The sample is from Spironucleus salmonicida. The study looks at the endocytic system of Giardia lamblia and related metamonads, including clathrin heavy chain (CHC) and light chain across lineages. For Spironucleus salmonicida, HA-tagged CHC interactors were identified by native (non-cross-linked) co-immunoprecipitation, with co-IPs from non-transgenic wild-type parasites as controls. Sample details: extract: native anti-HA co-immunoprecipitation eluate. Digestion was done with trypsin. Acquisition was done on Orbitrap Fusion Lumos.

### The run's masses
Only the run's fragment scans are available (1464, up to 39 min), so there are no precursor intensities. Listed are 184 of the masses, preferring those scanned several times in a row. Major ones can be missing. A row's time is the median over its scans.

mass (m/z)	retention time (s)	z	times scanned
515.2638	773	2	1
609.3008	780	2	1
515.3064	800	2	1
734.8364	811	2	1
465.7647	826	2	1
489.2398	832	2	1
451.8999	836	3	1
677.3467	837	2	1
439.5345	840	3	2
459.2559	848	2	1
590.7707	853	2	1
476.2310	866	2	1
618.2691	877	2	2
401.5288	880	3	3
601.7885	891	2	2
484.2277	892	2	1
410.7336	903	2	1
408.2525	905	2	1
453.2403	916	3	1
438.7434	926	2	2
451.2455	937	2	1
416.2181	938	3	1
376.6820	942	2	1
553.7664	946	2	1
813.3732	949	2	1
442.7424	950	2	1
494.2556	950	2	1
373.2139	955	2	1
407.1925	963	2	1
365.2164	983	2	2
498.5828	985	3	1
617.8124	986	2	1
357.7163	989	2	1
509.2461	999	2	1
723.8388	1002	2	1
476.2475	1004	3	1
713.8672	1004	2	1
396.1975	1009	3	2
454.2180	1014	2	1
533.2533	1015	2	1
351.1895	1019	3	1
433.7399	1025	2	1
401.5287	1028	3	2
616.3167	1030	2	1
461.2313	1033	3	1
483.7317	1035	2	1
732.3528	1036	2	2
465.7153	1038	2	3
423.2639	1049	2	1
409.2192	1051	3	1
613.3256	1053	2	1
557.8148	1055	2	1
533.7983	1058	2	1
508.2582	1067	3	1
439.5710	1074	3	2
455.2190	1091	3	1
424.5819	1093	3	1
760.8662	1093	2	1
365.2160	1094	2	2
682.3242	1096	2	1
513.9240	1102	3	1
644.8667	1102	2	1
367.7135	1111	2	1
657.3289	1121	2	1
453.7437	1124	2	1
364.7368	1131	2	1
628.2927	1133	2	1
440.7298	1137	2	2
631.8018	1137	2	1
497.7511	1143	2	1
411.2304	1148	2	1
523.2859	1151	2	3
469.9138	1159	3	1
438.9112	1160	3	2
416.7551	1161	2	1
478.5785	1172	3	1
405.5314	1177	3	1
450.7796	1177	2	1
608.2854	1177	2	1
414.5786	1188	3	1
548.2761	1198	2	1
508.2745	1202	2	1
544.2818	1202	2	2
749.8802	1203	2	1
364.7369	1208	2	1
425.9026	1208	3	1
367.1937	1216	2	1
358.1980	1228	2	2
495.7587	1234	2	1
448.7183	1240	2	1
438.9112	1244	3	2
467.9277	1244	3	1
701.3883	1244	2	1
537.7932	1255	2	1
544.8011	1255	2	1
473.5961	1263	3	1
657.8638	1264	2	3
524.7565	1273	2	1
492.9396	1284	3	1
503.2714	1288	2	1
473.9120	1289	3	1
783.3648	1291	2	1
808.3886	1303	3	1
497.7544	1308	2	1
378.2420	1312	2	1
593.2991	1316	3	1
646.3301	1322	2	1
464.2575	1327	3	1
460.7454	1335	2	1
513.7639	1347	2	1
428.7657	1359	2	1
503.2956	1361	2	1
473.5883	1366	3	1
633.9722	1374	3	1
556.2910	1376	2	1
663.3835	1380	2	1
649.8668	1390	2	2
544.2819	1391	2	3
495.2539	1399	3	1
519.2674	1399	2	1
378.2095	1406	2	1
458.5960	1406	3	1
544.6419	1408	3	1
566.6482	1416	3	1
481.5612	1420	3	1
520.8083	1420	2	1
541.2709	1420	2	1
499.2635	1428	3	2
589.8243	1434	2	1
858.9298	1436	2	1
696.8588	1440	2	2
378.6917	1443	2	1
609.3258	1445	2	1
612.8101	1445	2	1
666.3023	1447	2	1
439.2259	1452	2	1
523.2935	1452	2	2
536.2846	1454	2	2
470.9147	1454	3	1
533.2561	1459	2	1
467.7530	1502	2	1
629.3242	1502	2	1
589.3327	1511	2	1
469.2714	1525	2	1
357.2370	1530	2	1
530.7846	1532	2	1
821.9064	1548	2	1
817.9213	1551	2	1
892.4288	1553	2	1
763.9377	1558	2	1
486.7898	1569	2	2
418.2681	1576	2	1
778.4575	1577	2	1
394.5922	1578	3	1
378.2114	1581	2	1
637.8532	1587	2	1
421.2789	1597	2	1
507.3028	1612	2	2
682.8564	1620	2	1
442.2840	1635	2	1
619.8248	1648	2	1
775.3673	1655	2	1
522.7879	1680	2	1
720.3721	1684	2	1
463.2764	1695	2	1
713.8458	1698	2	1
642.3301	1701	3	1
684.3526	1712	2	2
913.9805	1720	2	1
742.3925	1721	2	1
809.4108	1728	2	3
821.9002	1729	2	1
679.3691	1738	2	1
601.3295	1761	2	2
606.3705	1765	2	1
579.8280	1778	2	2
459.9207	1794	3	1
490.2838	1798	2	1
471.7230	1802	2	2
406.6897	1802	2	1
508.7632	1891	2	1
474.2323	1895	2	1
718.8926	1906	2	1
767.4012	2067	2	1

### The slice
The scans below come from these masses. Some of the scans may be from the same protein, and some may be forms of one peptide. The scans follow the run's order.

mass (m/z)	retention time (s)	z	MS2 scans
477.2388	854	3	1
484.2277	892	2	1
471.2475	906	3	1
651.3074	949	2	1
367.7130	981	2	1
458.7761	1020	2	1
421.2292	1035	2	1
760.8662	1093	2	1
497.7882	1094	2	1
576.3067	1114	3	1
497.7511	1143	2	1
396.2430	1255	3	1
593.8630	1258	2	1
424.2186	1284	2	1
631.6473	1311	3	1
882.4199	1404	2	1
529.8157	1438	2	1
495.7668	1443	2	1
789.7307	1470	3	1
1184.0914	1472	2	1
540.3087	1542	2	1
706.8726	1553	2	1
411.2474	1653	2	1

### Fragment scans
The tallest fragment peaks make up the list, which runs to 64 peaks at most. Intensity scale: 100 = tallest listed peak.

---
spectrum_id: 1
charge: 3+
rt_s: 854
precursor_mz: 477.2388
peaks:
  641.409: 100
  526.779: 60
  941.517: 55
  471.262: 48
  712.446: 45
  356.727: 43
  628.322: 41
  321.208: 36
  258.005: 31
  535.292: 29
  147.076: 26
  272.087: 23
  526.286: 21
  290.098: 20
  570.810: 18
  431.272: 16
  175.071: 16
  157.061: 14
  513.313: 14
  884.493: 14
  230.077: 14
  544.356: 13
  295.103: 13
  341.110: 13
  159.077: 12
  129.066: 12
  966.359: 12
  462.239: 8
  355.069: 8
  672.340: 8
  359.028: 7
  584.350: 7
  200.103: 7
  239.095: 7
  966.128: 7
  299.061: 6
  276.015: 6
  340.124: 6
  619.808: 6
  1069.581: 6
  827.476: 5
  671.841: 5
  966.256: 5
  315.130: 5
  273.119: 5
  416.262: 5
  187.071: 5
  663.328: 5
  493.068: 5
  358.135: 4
Top hit: SSDAQGGDAPLQRK, probability 99%
Protein: Uncharacterized protein (SS50377_13009, V6LQT9)
What each peak is: 147.076 a2, 157.061 b2-H2O, 159.077 int. DA-CO, 175.071 b2, 187.071 int. DA, 200.103 int. AQ, 230.077 int. GGD, 272.087 b3-H2O, 290.098 b3, 315.130 int. DAQ, 321.208 y5^2, 356.727 y6^2, 358.135 int. QGGD, 431.272 y3, 471.262 y9^2, 526.286 y10-H2O^2, 526.779 y10-NH3^2, 535.292 y10^2, 544.356 y4, 570.810 y11^2, 619.808 y12-NH3^2, 628.322 y12^2, 641.409 y5, 663.328 y13-NH3^2, 671.841 y13^2, 672.340 y13^2 13C, 712.446 y6, 827.476 y7, 884.493 y8, 941.517 y9, 1069.581 y10

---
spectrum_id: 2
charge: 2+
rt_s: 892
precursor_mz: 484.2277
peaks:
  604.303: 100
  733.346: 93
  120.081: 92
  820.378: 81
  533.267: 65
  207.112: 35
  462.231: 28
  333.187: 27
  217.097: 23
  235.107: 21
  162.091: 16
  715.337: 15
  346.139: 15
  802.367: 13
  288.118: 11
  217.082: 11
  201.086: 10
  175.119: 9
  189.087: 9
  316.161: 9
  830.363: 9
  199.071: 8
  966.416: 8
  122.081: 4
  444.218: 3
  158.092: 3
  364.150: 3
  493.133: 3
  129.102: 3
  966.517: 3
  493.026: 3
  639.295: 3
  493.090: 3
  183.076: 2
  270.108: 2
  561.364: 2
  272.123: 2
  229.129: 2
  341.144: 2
Top hit: FSEAAESAR, probability 99%
Protein: Uncharacterized protein (SS50377_13009, V6LQT9)
What each peak is: 120.081 imm(F), 158.092 y1-NH3, 175.119 y1, 183.076 int. EA-H2O, 189.087 int. SE-CO, 199.071 int. SE-H2O, 201.086 int. EA, 207.112 a2, 217.082 int. SE, 217.097 b2-H2O, 229.129 y2-NH3, 235.107 b2, 270.108 int. SEA-H2O, 272.123 int. EAA, 288.118 int. SEA, 316.161 y3-NH3, 333.187 y3, 346.139 b3-H2O, 364.150 b3, 444.218 y4-H2O, 462.231 y4, 533.267 y5, 604.303 y6, 715.337 y7-H2O, 733.346 y7, 802.367 y8-H2O, 820.378 y8

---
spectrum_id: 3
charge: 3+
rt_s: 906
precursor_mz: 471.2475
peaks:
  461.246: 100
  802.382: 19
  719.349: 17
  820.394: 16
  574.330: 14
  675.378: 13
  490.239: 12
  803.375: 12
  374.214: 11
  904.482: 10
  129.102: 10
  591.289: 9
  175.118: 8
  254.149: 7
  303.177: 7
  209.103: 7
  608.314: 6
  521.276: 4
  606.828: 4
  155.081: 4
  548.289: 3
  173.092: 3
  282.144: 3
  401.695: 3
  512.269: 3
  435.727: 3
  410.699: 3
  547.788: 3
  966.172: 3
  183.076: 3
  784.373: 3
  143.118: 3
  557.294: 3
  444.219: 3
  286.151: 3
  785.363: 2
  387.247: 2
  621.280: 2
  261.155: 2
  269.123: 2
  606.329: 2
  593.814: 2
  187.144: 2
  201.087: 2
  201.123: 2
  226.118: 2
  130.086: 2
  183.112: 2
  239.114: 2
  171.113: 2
Top hit: EAVAHTQTISAQR, probability 99%
Protein: Uncharacterized protein (SS50377_13009, V6LQT9)
What each peak is: 143.118 int. AV-CO, 171.113 int. AV, 173.092 a2, 175.118 y1, 183.076 b2-H2O, 183.112 int. IS-H2O, 201.087 b2, 201.123 int. IS, 209.103 int. AH, 239.114 int. HT, 282.144 b3-H2O, 286.151 y2-NH3, 303.177 y2, 374.214 y3, 410.699 b8-H2O^2, 444.219 y4-NH3, 461.246 y4, 490.239 b5-H2O, 512.269 y9-H2O^2, 521.276 y9^2, 547.788 y10-H2O^2, 548.289 y10-H2O^2 13C, 574.330 y5, 591.289 b6-H2O, 606.329 y11^2, 675.378 y6, 719.349 b7-H2O, 820.394 b8-H2O, 904.482 y8

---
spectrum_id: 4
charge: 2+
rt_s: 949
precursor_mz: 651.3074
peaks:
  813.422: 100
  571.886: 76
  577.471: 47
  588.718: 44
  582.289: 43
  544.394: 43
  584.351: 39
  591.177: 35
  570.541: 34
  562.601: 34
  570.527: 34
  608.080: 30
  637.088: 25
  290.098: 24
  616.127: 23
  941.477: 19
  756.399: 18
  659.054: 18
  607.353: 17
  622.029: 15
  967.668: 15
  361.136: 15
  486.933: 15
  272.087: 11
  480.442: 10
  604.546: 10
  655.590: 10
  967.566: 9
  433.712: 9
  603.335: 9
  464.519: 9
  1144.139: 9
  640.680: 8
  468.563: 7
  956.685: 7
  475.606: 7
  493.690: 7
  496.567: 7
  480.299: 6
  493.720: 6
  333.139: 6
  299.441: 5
Relative to scan 1, this peptide measures about 128.09 Da lighter. The peaks in common include that scan's b3. Moved by the same mass: that scan's y6 to 584.351 (y5 here), y8 to 756.399 (y7 here), y9 to 813.422 (y8 here), y10 to 941.477 (y9 here).
Top hit: SSDAQGGDAPLQR, probability 90%
Protein: Uncharacterized protein (SS50377_13009, V6LQT9)
What each peak is: 272.087 b3-H2O, 290.098 b3, 333.139 a4, 361.136 b4, 584.351 y5, 756.399 y7, 813.422 y8, 941.477 y9

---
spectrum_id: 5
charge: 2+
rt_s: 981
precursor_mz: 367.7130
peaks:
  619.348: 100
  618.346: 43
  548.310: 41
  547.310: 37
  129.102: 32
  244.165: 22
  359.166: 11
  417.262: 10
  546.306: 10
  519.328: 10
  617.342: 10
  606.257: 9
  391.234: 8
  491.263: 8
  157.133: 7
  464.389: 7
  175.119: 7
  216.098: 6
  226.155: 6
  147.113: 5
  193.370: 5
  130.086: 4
Top hit: not identified

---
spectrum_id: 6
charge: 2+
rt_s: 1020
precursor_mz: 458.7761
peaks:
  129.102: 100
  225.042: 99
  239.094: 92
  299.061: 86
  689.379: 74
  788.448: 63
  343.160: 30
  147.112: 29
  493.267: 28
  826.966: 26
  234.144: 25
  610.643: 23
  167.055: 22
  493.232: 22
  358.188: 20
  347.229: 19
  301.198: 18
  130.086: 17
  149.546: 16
Top hit: KVLNDLSK, probability 95%
Protein: serine--tRNA ligase (SS50377_12878, V6LS33)
What each peak is: 129.102 y1-H2O, 130.086 y1-NH3, 147.112 y1, 234.144 y2, 343.160 int. LND, 347.229 y3, 689.379 y6, 788.448 y7

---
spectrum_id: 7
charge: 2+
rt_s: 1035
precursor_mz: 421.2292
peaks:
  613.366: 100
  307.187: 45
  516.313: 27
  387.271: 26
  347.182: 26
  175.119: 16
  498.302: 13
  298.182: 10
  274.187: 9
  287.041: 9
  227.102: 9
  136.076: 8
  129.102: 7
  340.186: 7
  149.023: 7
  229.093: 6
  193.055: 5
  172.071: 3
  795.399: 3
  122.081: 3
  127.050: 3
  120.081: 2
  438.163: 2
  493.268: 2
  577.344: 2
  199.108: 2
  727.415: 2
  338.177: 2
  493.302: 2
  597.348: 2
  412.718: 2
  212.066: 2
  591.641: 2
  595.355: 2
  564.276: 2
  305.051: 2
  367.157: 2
Top hit: GGNPELVR, probability 99%
Protein: serine--tRNA ligase (SS50377_12878, V6LS33)
What each peak is: 172.071 int. GN, 175.119 y1, 199.108 int. PE-CO, 212.066 b3-NH3, 227.102 int. PE, 229.093 b3, 274.187 y2, 298.182 y5-H2O^2, 307.187 y5^2, 340.186 int. PEL, 387.271 y3, 412.718 precursor-NH3^2, 438.163 b5-NH3, 498.302 y4-H2O, 516.313 y4, 595.355 y5-H2O, 613.366 y5, 727.415 y6

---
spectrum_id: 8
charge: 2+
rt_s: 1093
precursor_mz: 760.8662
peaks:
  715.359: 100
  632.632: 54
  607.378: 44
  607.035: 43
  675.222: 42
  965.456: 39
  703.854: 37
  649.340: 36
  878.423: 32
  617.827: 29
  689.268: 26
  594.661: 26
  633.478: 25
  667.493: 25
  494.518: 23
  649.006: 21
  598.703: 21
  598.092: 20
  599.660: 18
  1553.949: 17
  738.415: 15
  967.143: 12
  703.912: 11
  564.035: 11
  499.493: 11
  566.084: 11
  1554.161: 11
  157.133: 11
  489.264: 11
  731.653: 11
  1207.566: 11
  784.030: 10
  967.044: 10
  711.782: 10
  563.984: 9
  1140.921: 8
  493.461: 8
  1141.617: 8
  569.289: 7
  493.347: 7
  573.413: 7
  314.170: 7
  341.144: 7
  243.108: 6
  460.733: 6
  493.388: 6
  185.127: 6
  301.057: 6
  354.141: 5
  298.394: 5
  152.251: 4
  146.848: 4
Top hit: AIENQSYPENVEK, probability 99%
Protein: Zinc finger domain-containing protein (SS50377_18327, V6LBZ2)
What each peak is: 157.133 a2, 185.127 b2, 314.170 b3, 341.144 int. PEN, 489.264 y4, 715.359 y6, 878.423 y7, 965.456 y8

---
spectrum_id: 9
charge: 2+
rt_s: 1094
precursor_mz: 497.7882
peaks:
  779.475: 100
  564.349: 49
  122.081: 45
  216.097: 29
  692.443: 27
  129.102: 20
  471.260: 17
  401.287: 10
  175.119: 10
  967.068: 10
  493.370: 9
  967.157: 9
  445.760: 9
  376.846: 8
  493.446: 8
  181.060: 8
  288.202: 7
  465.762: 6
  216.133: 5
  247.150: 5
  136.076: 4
Top hit: SQSKYILR, probability 99%
Protein: Zinc finger domain-containing protein (SS50377_18327, V6LBZ2)
What each peak is: 136.076 imm(Y), 175.119 y1, 216.097 b2, 216.133 int. SK, 288.202 y2, 401.287 y3, 445.760 y7-NH3^2, 564.349 y4, 692.443 y5, 779.475 y6

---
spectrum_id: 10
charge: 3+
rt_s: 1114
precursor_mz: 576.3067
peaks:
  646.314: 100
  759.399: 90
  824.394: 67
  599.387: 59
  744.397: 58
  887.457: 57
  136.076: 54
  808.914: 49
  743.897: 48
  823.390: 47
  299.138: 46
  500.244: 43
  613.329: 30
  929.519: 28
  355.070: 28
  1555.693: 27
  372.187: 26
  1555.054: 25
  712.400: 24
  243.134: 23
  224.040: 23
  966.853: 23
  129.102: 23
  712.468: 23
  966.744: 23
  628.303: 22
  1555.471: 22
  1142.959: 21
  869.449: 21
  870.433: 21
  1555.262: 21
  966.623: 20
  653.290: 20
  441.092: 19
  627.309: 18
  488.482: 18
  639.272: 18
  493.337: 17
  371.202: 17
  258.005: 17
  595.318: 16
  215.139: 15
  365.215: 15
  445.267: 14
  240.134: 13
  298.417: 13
Top hit: NQKIEVQQIEQQNK, probability 90%
Protein: Uncharacterized protein (SS50377_16312, V6LI58)
What each peak is: 129.102 y1-H2O, 371.202 b3, 372.187 y3-NH3, 500.244 y4-NH3, 595.318 b5-H2O, 613.329 b5, 628.303 y5-H2O, 646.314 y5, 712.400 b6, 759.399 y6, 869.449 y7-H2O, 870.433 y7-NH3, 887.457 y7

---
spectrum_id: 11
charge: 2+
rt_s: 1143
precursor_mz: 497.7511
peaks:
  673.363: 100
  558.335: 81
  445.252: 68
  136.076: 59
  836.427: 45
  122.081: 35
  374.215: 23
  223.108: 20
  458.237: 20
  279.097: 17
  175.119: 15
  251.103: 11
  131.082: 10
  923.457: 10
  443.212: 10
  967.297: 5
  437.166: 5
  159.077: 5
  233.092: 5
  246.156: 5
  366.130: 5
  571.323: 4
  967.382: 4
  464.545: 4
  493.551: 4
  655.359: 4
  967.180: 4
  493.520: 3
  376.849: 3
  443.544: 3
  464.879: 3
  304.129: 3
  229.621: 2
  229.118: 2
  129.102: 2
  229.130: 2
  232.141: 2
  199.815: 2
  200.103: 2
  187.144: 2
Top hit: ASYDLAQAR, probability 99%
Protein: serine--tRNA ligase (SS50377_12878, V6LS33)
What each peak is: 131.082 a2, 136.076 imm(Y), 159.077 b2, 175.119 y1, 200.103 int. AQ, 223.108 int. SY-CO, 229.118 int. DL, 229.130 y2-NH3, 233.092 int. SY-H2O, 246.156 y2, 251.103 int. SY, 279.097 int. YD, 304.129 b3-H2O, 366.130 int. SYD, 374.215 y3, 437.166 b4, 445.252 y4, 558.335 y5, 655.359 y6-H2O, 673.363 y6, 836.427 y7, 923.457 y8

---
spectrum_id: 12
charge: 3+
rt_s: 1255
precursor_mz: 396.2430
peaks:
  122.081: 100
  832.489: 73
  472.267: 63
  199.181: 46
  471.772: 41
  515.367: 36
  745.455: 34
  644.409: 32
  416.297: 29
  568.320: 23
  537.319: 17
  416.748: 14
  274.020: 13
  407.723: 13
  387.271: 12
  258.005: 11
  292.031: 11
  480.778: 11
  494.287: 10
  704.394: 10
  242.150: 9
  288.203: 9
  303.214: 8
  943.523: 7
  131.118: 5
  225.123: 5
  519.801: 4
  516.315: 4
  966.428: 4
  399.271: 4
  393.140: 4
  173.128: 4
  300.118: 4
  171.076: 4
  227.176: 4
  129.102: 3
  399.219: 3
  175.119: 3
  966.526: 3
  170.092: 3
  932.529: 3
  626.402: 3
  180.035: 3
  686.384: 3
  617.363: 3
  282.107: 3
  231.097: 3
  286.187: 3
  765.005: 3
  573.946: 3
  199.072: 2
Top hit: LLQSTEVLRK, probability 99%
Protein: Uncharacterized protein (SS50377_13009, V6LQT9)
What each peak is: 129.102 y1-H2O, 199.181 a2, 227.176 b2, 231.097 int. TE, 242.150 int. LQ, 286.187 y2-NH3, 303.214 y2, 399.271 y3-NH3, 416.297 y3, 416.748 y7^2, 471.772 y8-H2O^2, 472.267 y8-NH3^2, 480.778 y8^2, 515.367 y4, 537.319 y9^2, 626.402 y5-H2O, 644.409 y5, 745.455 y6, 832.489 y7, 943.523 y8-NH3

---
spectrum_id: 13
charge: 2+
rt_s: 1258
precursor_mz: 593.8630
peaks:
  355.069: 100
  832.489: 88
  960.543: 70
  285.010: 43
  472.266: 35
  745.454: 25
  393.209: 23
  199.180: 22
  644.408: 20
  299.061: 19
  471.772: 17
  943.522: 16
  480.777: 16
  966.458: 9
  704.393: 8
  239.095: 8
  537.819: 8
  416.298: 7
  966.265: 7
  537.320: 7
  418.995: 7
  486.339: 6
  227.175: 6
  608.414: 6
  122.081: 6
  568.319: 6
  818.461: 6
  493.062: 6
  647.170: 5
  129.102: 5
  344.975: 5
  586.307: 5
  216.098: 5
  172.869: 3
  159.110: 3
The same neutral mass as scan 12, in a different charge state and at about the same time. Shared peaks include that scan's b2, y3, y5, y6, y7, y8^2 and y9^2.
Top hit: LLQSTEVLRK, probability 99%
Protein: Uncharacterized protein (SS50377_13009, V6LQT9)
What each peak is: 129.102 y1-H2O, 199.180 a2, 216.098 int. QS, 227.175 b2, 416.298 y3, 471.772 y8-H2O^2, 472.266 y8-NH3^2, 480.777 y8^2, 537.320 y9^2, 537.819 y9^2 13C, 644.408 y5, 745.454 y6, 832.489 y7, 943.522 y8-NH3, 960.543 y8

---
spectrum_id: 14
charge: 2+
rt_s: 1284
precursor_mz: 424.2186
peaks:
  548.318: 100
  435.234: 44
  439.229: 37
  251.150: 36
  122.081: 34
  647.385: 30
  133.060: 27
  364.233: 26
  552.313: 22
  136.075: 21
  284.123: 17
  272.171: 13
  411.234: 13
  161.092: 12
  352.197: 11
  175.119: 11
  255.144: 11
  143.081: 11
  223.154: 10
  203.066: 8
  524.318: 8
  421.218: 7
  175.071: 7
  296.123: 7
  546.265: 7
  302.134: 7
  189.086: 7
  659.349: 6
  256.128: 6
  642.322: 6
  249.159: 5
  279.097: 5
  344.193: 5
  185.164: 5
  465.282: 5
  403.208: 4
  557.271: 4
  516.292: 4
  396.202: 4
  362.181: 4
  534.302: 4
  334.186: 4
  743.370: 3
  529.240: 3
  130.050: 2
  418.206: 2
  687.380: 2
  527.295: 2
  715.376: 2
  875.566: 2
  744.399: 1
Top hit: STLHIYN, probability 98%
Protein: Zinc finger domain-containing protein (SS50377_18327, V6LBZ2)
What each peak is: 133.060 y1, 136.075 imm(Y), 161.092 a2, 189.086 b2, 279.097 y2-NH3, 296.123 y2, 334.186 int. TLH-H2O, 352.197 int. TLH, 364.233 int. LHI, 411.234 a4, 421.218 b4-H2O, 439.229 b4, 465.282 int. TLHI, 524.318 a5, 527.295 int. LHIY, 529.240 y4-NH3, 534.302 b5-H2O, 546.265 y4, 552.313 b5, 642.322 y5-NH3, 659.349 y5, 687.380 a6, 715.376 b6, 743.370 y6-NH3

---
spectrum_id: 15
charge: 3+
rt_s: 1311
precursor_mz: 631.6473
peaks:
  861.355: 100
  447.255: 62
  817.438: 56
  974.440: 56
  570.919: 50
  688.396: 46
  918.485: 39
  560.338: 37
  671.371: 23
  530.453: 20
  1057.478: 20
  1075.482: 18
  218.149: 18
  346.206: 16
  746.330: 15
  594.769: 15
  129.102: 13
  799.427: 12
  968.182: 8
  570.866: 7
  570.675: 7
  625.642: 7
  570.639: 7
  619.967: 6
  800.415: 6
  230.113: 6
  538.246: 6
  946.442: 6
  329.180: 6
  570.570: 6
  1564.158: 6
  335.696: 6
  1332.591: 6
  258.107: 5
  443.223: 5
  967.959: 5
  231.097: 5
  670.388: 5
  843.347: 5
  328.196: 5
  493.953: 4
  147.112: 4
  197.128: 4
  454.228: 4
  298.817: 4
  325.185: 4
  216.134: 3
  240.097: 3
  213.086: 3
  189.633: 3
Top hit: KANESTDDLTEQITQAK at M+1, probability 99%
Protein: serine--tRNA ligase (SS50377_12878, V6LS33)
What each peak is: 129.102 y1-H2O, 147.112 y1, 213.086 int. TE-H2O, 218.149 y2, 230.113 int. TQ, 231.097 int. TE, 240.097 int. EQ-H2O, 258.107 int. EQ, 328.196 y3-H2O, 329.180 y3-NH3, 335.696 y6-H2O^2, 346.206 y3, 443.223 b4, 447.255 y4, 538.246 b10^2, 560.338 y5, 670.388 y6-H2O, 671.371 y6-NH3, 688.396 y6, 746.330 b7, 799.427 y7-H2O, 800.415 y7-NH3, 817.438 y7, 843.347 b8-H2O, 861.355 b8, 918.485 y8, 946.442 a9, 974.440 b9, 1057.478 b10-H2O, 1075.482 b10, 1332.591 b12

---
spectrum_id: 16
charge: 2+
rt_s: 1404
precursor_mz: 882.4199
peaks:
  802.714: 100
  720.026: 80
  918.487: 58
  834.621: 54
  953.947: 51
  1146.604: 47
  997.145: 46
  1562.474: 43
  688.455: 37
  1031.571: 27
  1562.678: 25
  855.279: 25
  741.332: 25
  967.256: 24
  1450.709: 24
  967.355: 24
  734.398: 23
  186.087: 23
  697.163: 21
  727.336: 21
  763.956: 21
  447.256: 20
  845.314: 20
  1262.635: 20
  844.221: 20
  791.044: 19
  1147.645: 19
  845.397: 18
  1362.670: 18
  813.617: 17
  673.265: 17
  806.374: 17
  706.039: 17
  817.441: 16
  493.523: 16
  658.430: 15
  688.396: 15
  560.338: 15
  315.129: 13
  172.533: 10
Top hit: ANESTDDLTEQITQAK, probability 99%
Protein: serine--tRNA ligase (SS50377_12878, V6LS33)
What each peak is: 186.087 b2, 315.129 b3, 447.256 y4, 560.338 y5, 688.396 y6, 817.441 y7, 918.487 y8, 1031.571 y9, 1146.604 y10, 1362.670 y12

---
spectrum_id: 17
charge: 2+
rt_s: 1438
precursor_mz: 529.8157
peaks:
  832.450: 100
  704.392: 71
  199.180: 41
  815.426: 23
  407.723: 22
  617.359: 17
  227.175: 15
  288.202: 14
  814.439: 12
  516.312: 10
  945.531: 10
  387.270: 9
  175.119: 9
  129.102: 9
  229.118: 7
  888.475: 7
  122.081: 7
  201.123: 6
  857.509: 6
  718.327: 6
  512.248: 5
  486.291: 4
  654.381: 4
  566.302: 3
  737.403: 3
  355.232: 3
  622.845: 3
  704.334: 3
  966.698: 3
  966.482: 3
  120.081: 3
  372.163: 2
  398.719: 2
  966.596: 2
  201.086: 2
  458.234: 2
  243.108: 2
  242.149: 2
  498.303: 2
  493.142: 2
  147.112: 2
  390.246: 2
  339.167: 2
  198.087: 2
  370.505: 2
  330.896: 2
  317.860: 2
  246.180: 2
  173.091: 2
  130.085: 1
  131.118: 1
Compared with scan 12, the neutral mass is about 128.09 Da lighter. The peaks in common include that scan's b2. Shifted by that mass: scan 12's y2 to 175.119 (y1 here), y3 to 288.202 (y2 here), y4 to 387.270 (y3 here), y5 to 516.312 (y4 here), y6 to 617.359 (y5 here).
Top hit: LLQSTEVLR, probability 99%
Protein: Uncharacterized protein (SS50377_13009, V6LQT9)
What each peak is: 175.119 y1, 199.180 a2, 201.123 int. EV-CO, 227.175 b2, 229.118 int. EV, 242.149 int. LQ, 288.202 y2, 355.232 b3, 387.270 y3, 407.723 y7-H2O^2, 498.303 y4-H2O, 516.312 y4, 617.359 y5, 704.392 y6, 814.439 y7-H2O, 815.426 y7-NH3, 832.450 y7, 945.531 y8

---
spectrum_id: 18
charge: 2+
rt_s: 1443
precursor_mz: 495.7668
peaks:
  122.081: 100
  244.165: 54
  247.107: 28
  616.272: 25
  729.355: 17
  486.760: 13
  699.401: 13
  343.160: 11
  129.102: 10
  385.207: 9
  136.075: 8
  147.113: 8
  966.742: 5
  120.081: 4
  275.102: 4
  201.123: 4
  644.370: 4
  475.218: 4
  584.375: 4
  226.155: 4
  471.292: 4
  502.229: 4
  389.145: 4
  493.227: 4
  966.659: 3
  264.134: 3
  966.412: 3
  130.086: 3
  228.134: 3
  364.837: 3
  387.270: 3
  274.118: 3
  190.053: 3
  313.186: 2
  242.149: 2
Top hit: QYDINIPK, probability 98%
Protein: Uncharacterized protein (SS50377_16312, V6LI58)
What each peak is: 129.102 y1-H2O, 130.086 y1-NH3, 136.075 imm(Y), 147.113 y1, 226.155 y2-H2O, 228.134 int. IN, 244.165 y2, 264.134 a2, 274.118 b2-H2O, 275.102 b2-NH3, 343.160 int. DIN, 389.145 b3-H2O, 471.292 y4, 486.760 precursor-H2O^2, 502.229 b4-H2O, 584.375 y5, 616.272 b5-H2O, 699.401 y6, 729.355 b6-H2O

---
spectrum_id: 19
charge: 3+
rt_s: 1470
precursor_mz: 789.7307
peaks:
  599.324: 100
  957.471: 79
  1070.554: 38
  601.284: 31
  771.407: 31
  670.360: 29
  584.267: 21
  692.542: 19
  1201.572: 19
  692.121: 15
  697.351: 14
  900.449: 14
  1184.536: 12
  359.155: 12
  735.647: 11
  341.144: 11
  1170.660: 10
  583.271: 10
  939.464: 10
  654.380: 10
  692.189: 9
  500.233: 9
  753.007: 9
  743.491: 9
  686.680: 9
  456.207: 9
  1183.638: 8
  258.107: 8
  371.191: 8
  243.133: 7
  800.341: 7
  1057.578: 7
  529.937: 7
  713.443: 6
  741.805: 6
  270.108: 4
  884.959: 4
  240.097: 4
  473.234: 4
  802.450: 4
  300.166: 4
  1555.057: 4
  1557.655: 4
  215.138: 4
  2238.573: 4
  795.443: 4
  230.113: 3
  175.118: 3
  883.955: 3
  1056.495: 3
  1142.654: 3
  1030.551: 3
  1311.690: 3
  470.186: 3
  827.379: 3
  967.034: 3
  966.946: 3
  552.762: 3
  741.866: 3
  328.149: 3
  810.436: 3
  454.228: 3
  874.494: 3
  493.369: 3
Top hit: IEQETPETQQILGETAPAGAQR, probability 99%
Protein: Uncharacterized protein (SS50377_13009, V6LQT9)
What each peak is: 175.118 y1, 215.138 a2, 230.113 int. TQ, 240.097 int. EQ-H2O, 243.133 b2, 258.107 int. EQ, 300.166 y6^2, 328.149 int. ETP, 341.144 int. QET-H2O, 359.155 int. QET, 371.191 b3, 456.207 int. QETP, 500.233 b4, 583.271 b5-H2O, 584.267 int. PETQQ, 599.324 y6, 601.284 b5, 670.360 y7, 697.351 int. PETQQI, 771.407 y8, 827.379 b7, 883.955 y17^2, 900.449 y9, 939.464 y10-H2O, 957.471 y10, 1070.554 y11, 1183.638 y12, 1184.536 b10, 1311.690 y13

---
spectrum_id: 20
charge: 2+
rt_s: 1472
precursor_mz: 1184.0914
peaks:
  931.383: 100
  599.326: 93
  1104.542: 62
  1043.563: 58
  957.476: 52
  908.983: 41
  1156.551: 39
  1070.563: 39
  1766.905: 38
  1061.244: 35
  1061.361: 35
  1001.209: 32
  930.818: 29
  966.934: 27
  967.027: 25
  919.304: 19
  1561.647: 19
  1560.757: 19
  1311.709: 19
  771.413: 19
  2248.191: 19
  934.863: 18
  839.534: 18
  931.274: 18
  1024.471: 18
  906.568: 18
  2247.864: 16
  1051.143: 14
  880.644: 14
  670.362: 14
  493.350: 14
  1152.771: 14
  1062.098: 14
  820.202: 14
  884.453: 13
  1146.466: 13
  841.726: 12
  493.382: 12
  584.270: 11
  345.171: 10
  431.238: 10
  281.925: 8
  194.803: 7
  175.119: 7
The same neutral mass as scan 19, in a different charge state and at about the same time. Recurring here: that scan's y1, y6, y7, y8, y10, y11 and y13.
Top hit: IEQETPETQQILGETAPAGAQR, probability 90%
Protein: Uncharacterized protein (SS50377_13009, V6LQT9)
What each peak is: 175.119 y1, 431.238 y4, 584.270 int. PETQQ, 599.326 y6, 670.362 y7, 771.413 y8, 957.476 y10, 1070.563 y11, 1311.709 y13, 1766.905 y17

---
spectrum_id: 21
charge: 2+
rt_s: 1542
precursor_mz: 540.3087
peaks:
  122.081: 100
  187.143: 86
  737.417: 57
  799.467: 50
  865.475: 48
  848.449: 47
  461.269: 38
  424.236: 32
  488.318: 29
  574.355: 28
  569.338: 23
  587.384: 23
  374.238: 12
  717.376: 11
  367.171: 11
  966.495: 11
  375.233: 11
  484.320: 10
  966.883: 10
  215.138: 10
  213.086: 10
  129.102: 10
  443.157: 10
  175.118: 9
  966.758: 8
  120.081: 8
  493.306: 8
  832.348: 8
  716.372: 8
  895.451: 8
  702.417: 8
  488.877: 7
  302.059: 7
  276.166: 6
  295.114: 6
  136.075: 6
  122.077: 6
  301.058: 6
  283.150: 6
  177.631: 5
Top hit: TLQYLSNIK, probability 99%
Protein: Uncharacterized protein (SS50377_16312, V6LI58)
What each peak is: 129.102 y1-H2O, 136.075 imm(Y), 187.143 a2, 215.138 b2, 374.238 y3, 424.236 y7-H2O^2, 461.269 y4, 574.355 y5, 737.417 y6, 848.449 y7-NH3, 865.475 y7

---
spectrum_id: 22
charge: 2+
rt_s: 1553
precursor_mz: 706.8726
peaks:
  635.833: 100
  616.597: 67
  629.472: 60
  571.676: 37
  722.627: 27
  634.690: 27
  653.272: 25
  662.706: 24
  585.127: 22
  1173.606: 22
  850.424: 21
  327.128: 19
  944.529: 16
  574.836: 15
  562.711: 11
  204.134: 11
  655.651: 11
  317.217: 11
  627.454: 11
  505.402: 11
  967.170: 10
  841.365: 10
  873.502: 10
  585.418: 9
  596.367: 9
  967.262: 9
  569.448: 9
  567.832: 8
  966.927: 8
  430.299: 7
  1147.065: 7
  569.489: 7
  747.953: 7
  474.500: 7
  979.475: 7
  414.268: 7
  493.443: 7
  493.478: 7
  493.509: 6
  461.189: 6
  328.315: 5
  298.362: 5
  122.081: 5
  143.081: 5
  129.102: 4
Top hit: AAPGGDASQIDILGK, probability 99%
Protein: Serine carboxypeptidase (SS50377_15133, V6LL70)
What each peak is: 129.102 y1-H2O, 143.081 b2, 204.134 y2, 317.217 y3, 327.128 int. PGGD, 430.299 y4, 635.833 y13^2, 873.502 y8, 944.529 y9, 1173.606 y12

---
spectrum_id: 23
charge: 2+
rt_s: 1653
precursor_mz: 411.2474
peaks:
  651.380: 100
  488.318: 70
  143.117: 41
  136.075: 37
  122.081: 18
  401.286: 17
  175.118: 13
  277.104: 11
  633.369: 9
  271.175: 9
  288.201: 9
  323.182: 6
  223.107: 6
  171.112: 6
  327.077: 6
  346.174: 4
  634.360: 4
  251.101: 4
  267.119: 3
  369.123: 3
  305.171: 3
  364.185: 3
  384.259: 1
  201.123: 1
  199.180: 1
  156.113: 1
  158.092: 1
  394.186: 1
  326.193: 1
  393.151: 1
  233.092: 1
Top hit: GLYSIIR, probability 90%
Protein: Uncharacterized protein (SS50377_13009, V6LQT9)
What each peak is: 136.075 imm(Y), 143.117 a2, 158.092 y1-NH3, 171.112 b2, 175.118 y1, 201.123 int. SI, 223.107 int. YS-CO, 233.092 int. YS-H2O, 251.101 int. YS, 271.175 y2-NH3, 288.201 y2, 326.193 y5^2, 346.174 int. LYS-H2O, 364.185 int. LYS, 384.259 y3-NH3, 401.286 y3, 488.318 y4, 633.369 y5-H2O, 634.360 y5-NH3, 651.380 y5

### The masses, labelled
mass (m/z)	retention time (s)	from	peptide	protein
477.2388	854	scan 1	SSDAQGGDAPLQRK	Uncharacterized protein (V6LQT9)
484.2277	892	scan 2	FSEAAESAR	Uncharacterized protein (V6LQT9)
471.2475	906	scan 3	EAVAHTQTISAQR	Uncharacterized protein (V6LQT9)
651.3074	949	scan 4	SSDAQGGDAPLQR	Uncharacterized protein (V6LQT9)
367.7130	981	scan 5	unknown	-
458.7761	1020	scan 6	KVLNDLSK	serine--tRNA ligase (V6LS33)
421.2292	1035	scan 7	GGNPELVR	serine--tRNA ligase (V6LS33)
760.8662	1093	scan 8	AIENQSYPENVEK	Zinc finger domain-containing protein (V6LBZ2)
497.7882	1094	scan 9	SQSKYILR	Zinc finger domain-containing protein (V6LBZ2)
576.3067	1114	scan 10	NQKIEVQQIEQQNK	Uncharacterized protein (V6LI58)
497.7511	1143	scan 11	ASYDLAQAR	serine--tRNA ligase (V6LS33)
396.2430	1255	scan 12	LLQSTEVLRK	Uncharacterized protein (V6LQT9)
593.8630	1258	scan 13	LLQSTEVLRK	Uncharacterized protein (V6LQT9)
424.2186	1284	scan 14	STLHIYN	Zinc finger domain-containing protein (V6LBZ2)
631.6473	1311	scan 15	KANESTDDLTEQITQAK at M+1	serine--tRNA ligase (V6LS33)
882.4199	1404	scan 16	ANESTDDLTEQITQAK	serine--tRNA ligase (V6LS33)
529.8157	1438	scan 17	LLQSTEVLR	Uncharacterized protein (V6LQT9)
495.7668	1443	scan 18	QYDINIPK	Uncharacterized protein (V6LI58)
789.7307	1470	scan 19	IEQETPETQQILGETAPAGAQR	Uncharacterized protein (V6LQT9)
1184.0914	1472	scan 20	IEQETPETQQILGETAPAGAQR	Uncharacterized protein (V6LQT9)
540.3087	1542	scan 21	TLQYLSNIK	Uncharacterized protein (V6LI58)
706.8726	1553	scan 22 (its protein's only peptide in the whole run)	AAPGGDASQIDILGK	Serine carboxypeptidase (V6LL70) (rests on one peptide)
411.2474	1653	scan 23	GLYSIIR	Uncharacterized protein (V6LQT9)

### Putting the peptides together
- Scans 1, 2, 3, 4, 12, 13, 17, 19, 20 and 23: 8 peptides of Uncharacterized protein (SS50377_13009, V6LQT9). These scans cover residues 100-106, 281-325, 346-358 and 399-408 of its 415 residues.
- Scans 6, 7, 11, 15 and 16: 5 peptides of serine--tRNA ligase (SS50377_12878, V6LS33). These scans cover residues 13-20, 46-62 and 69-85 of its 469 residues.
- Scans 8, 9 and 14: 3 peptides of Zinc finger domain-containing protein (SS50377_18327, V6LBZ2). These scans cover residues 356-368, 394-401 and 451-457 of its 457 residues.
- Scans 10, 18 and 21: 3 peptides of Uncharacterized protein (SS50377_16312, V6LI58). These scans cover residues 147-160, 308-315 and 350-358 of its 499 residues.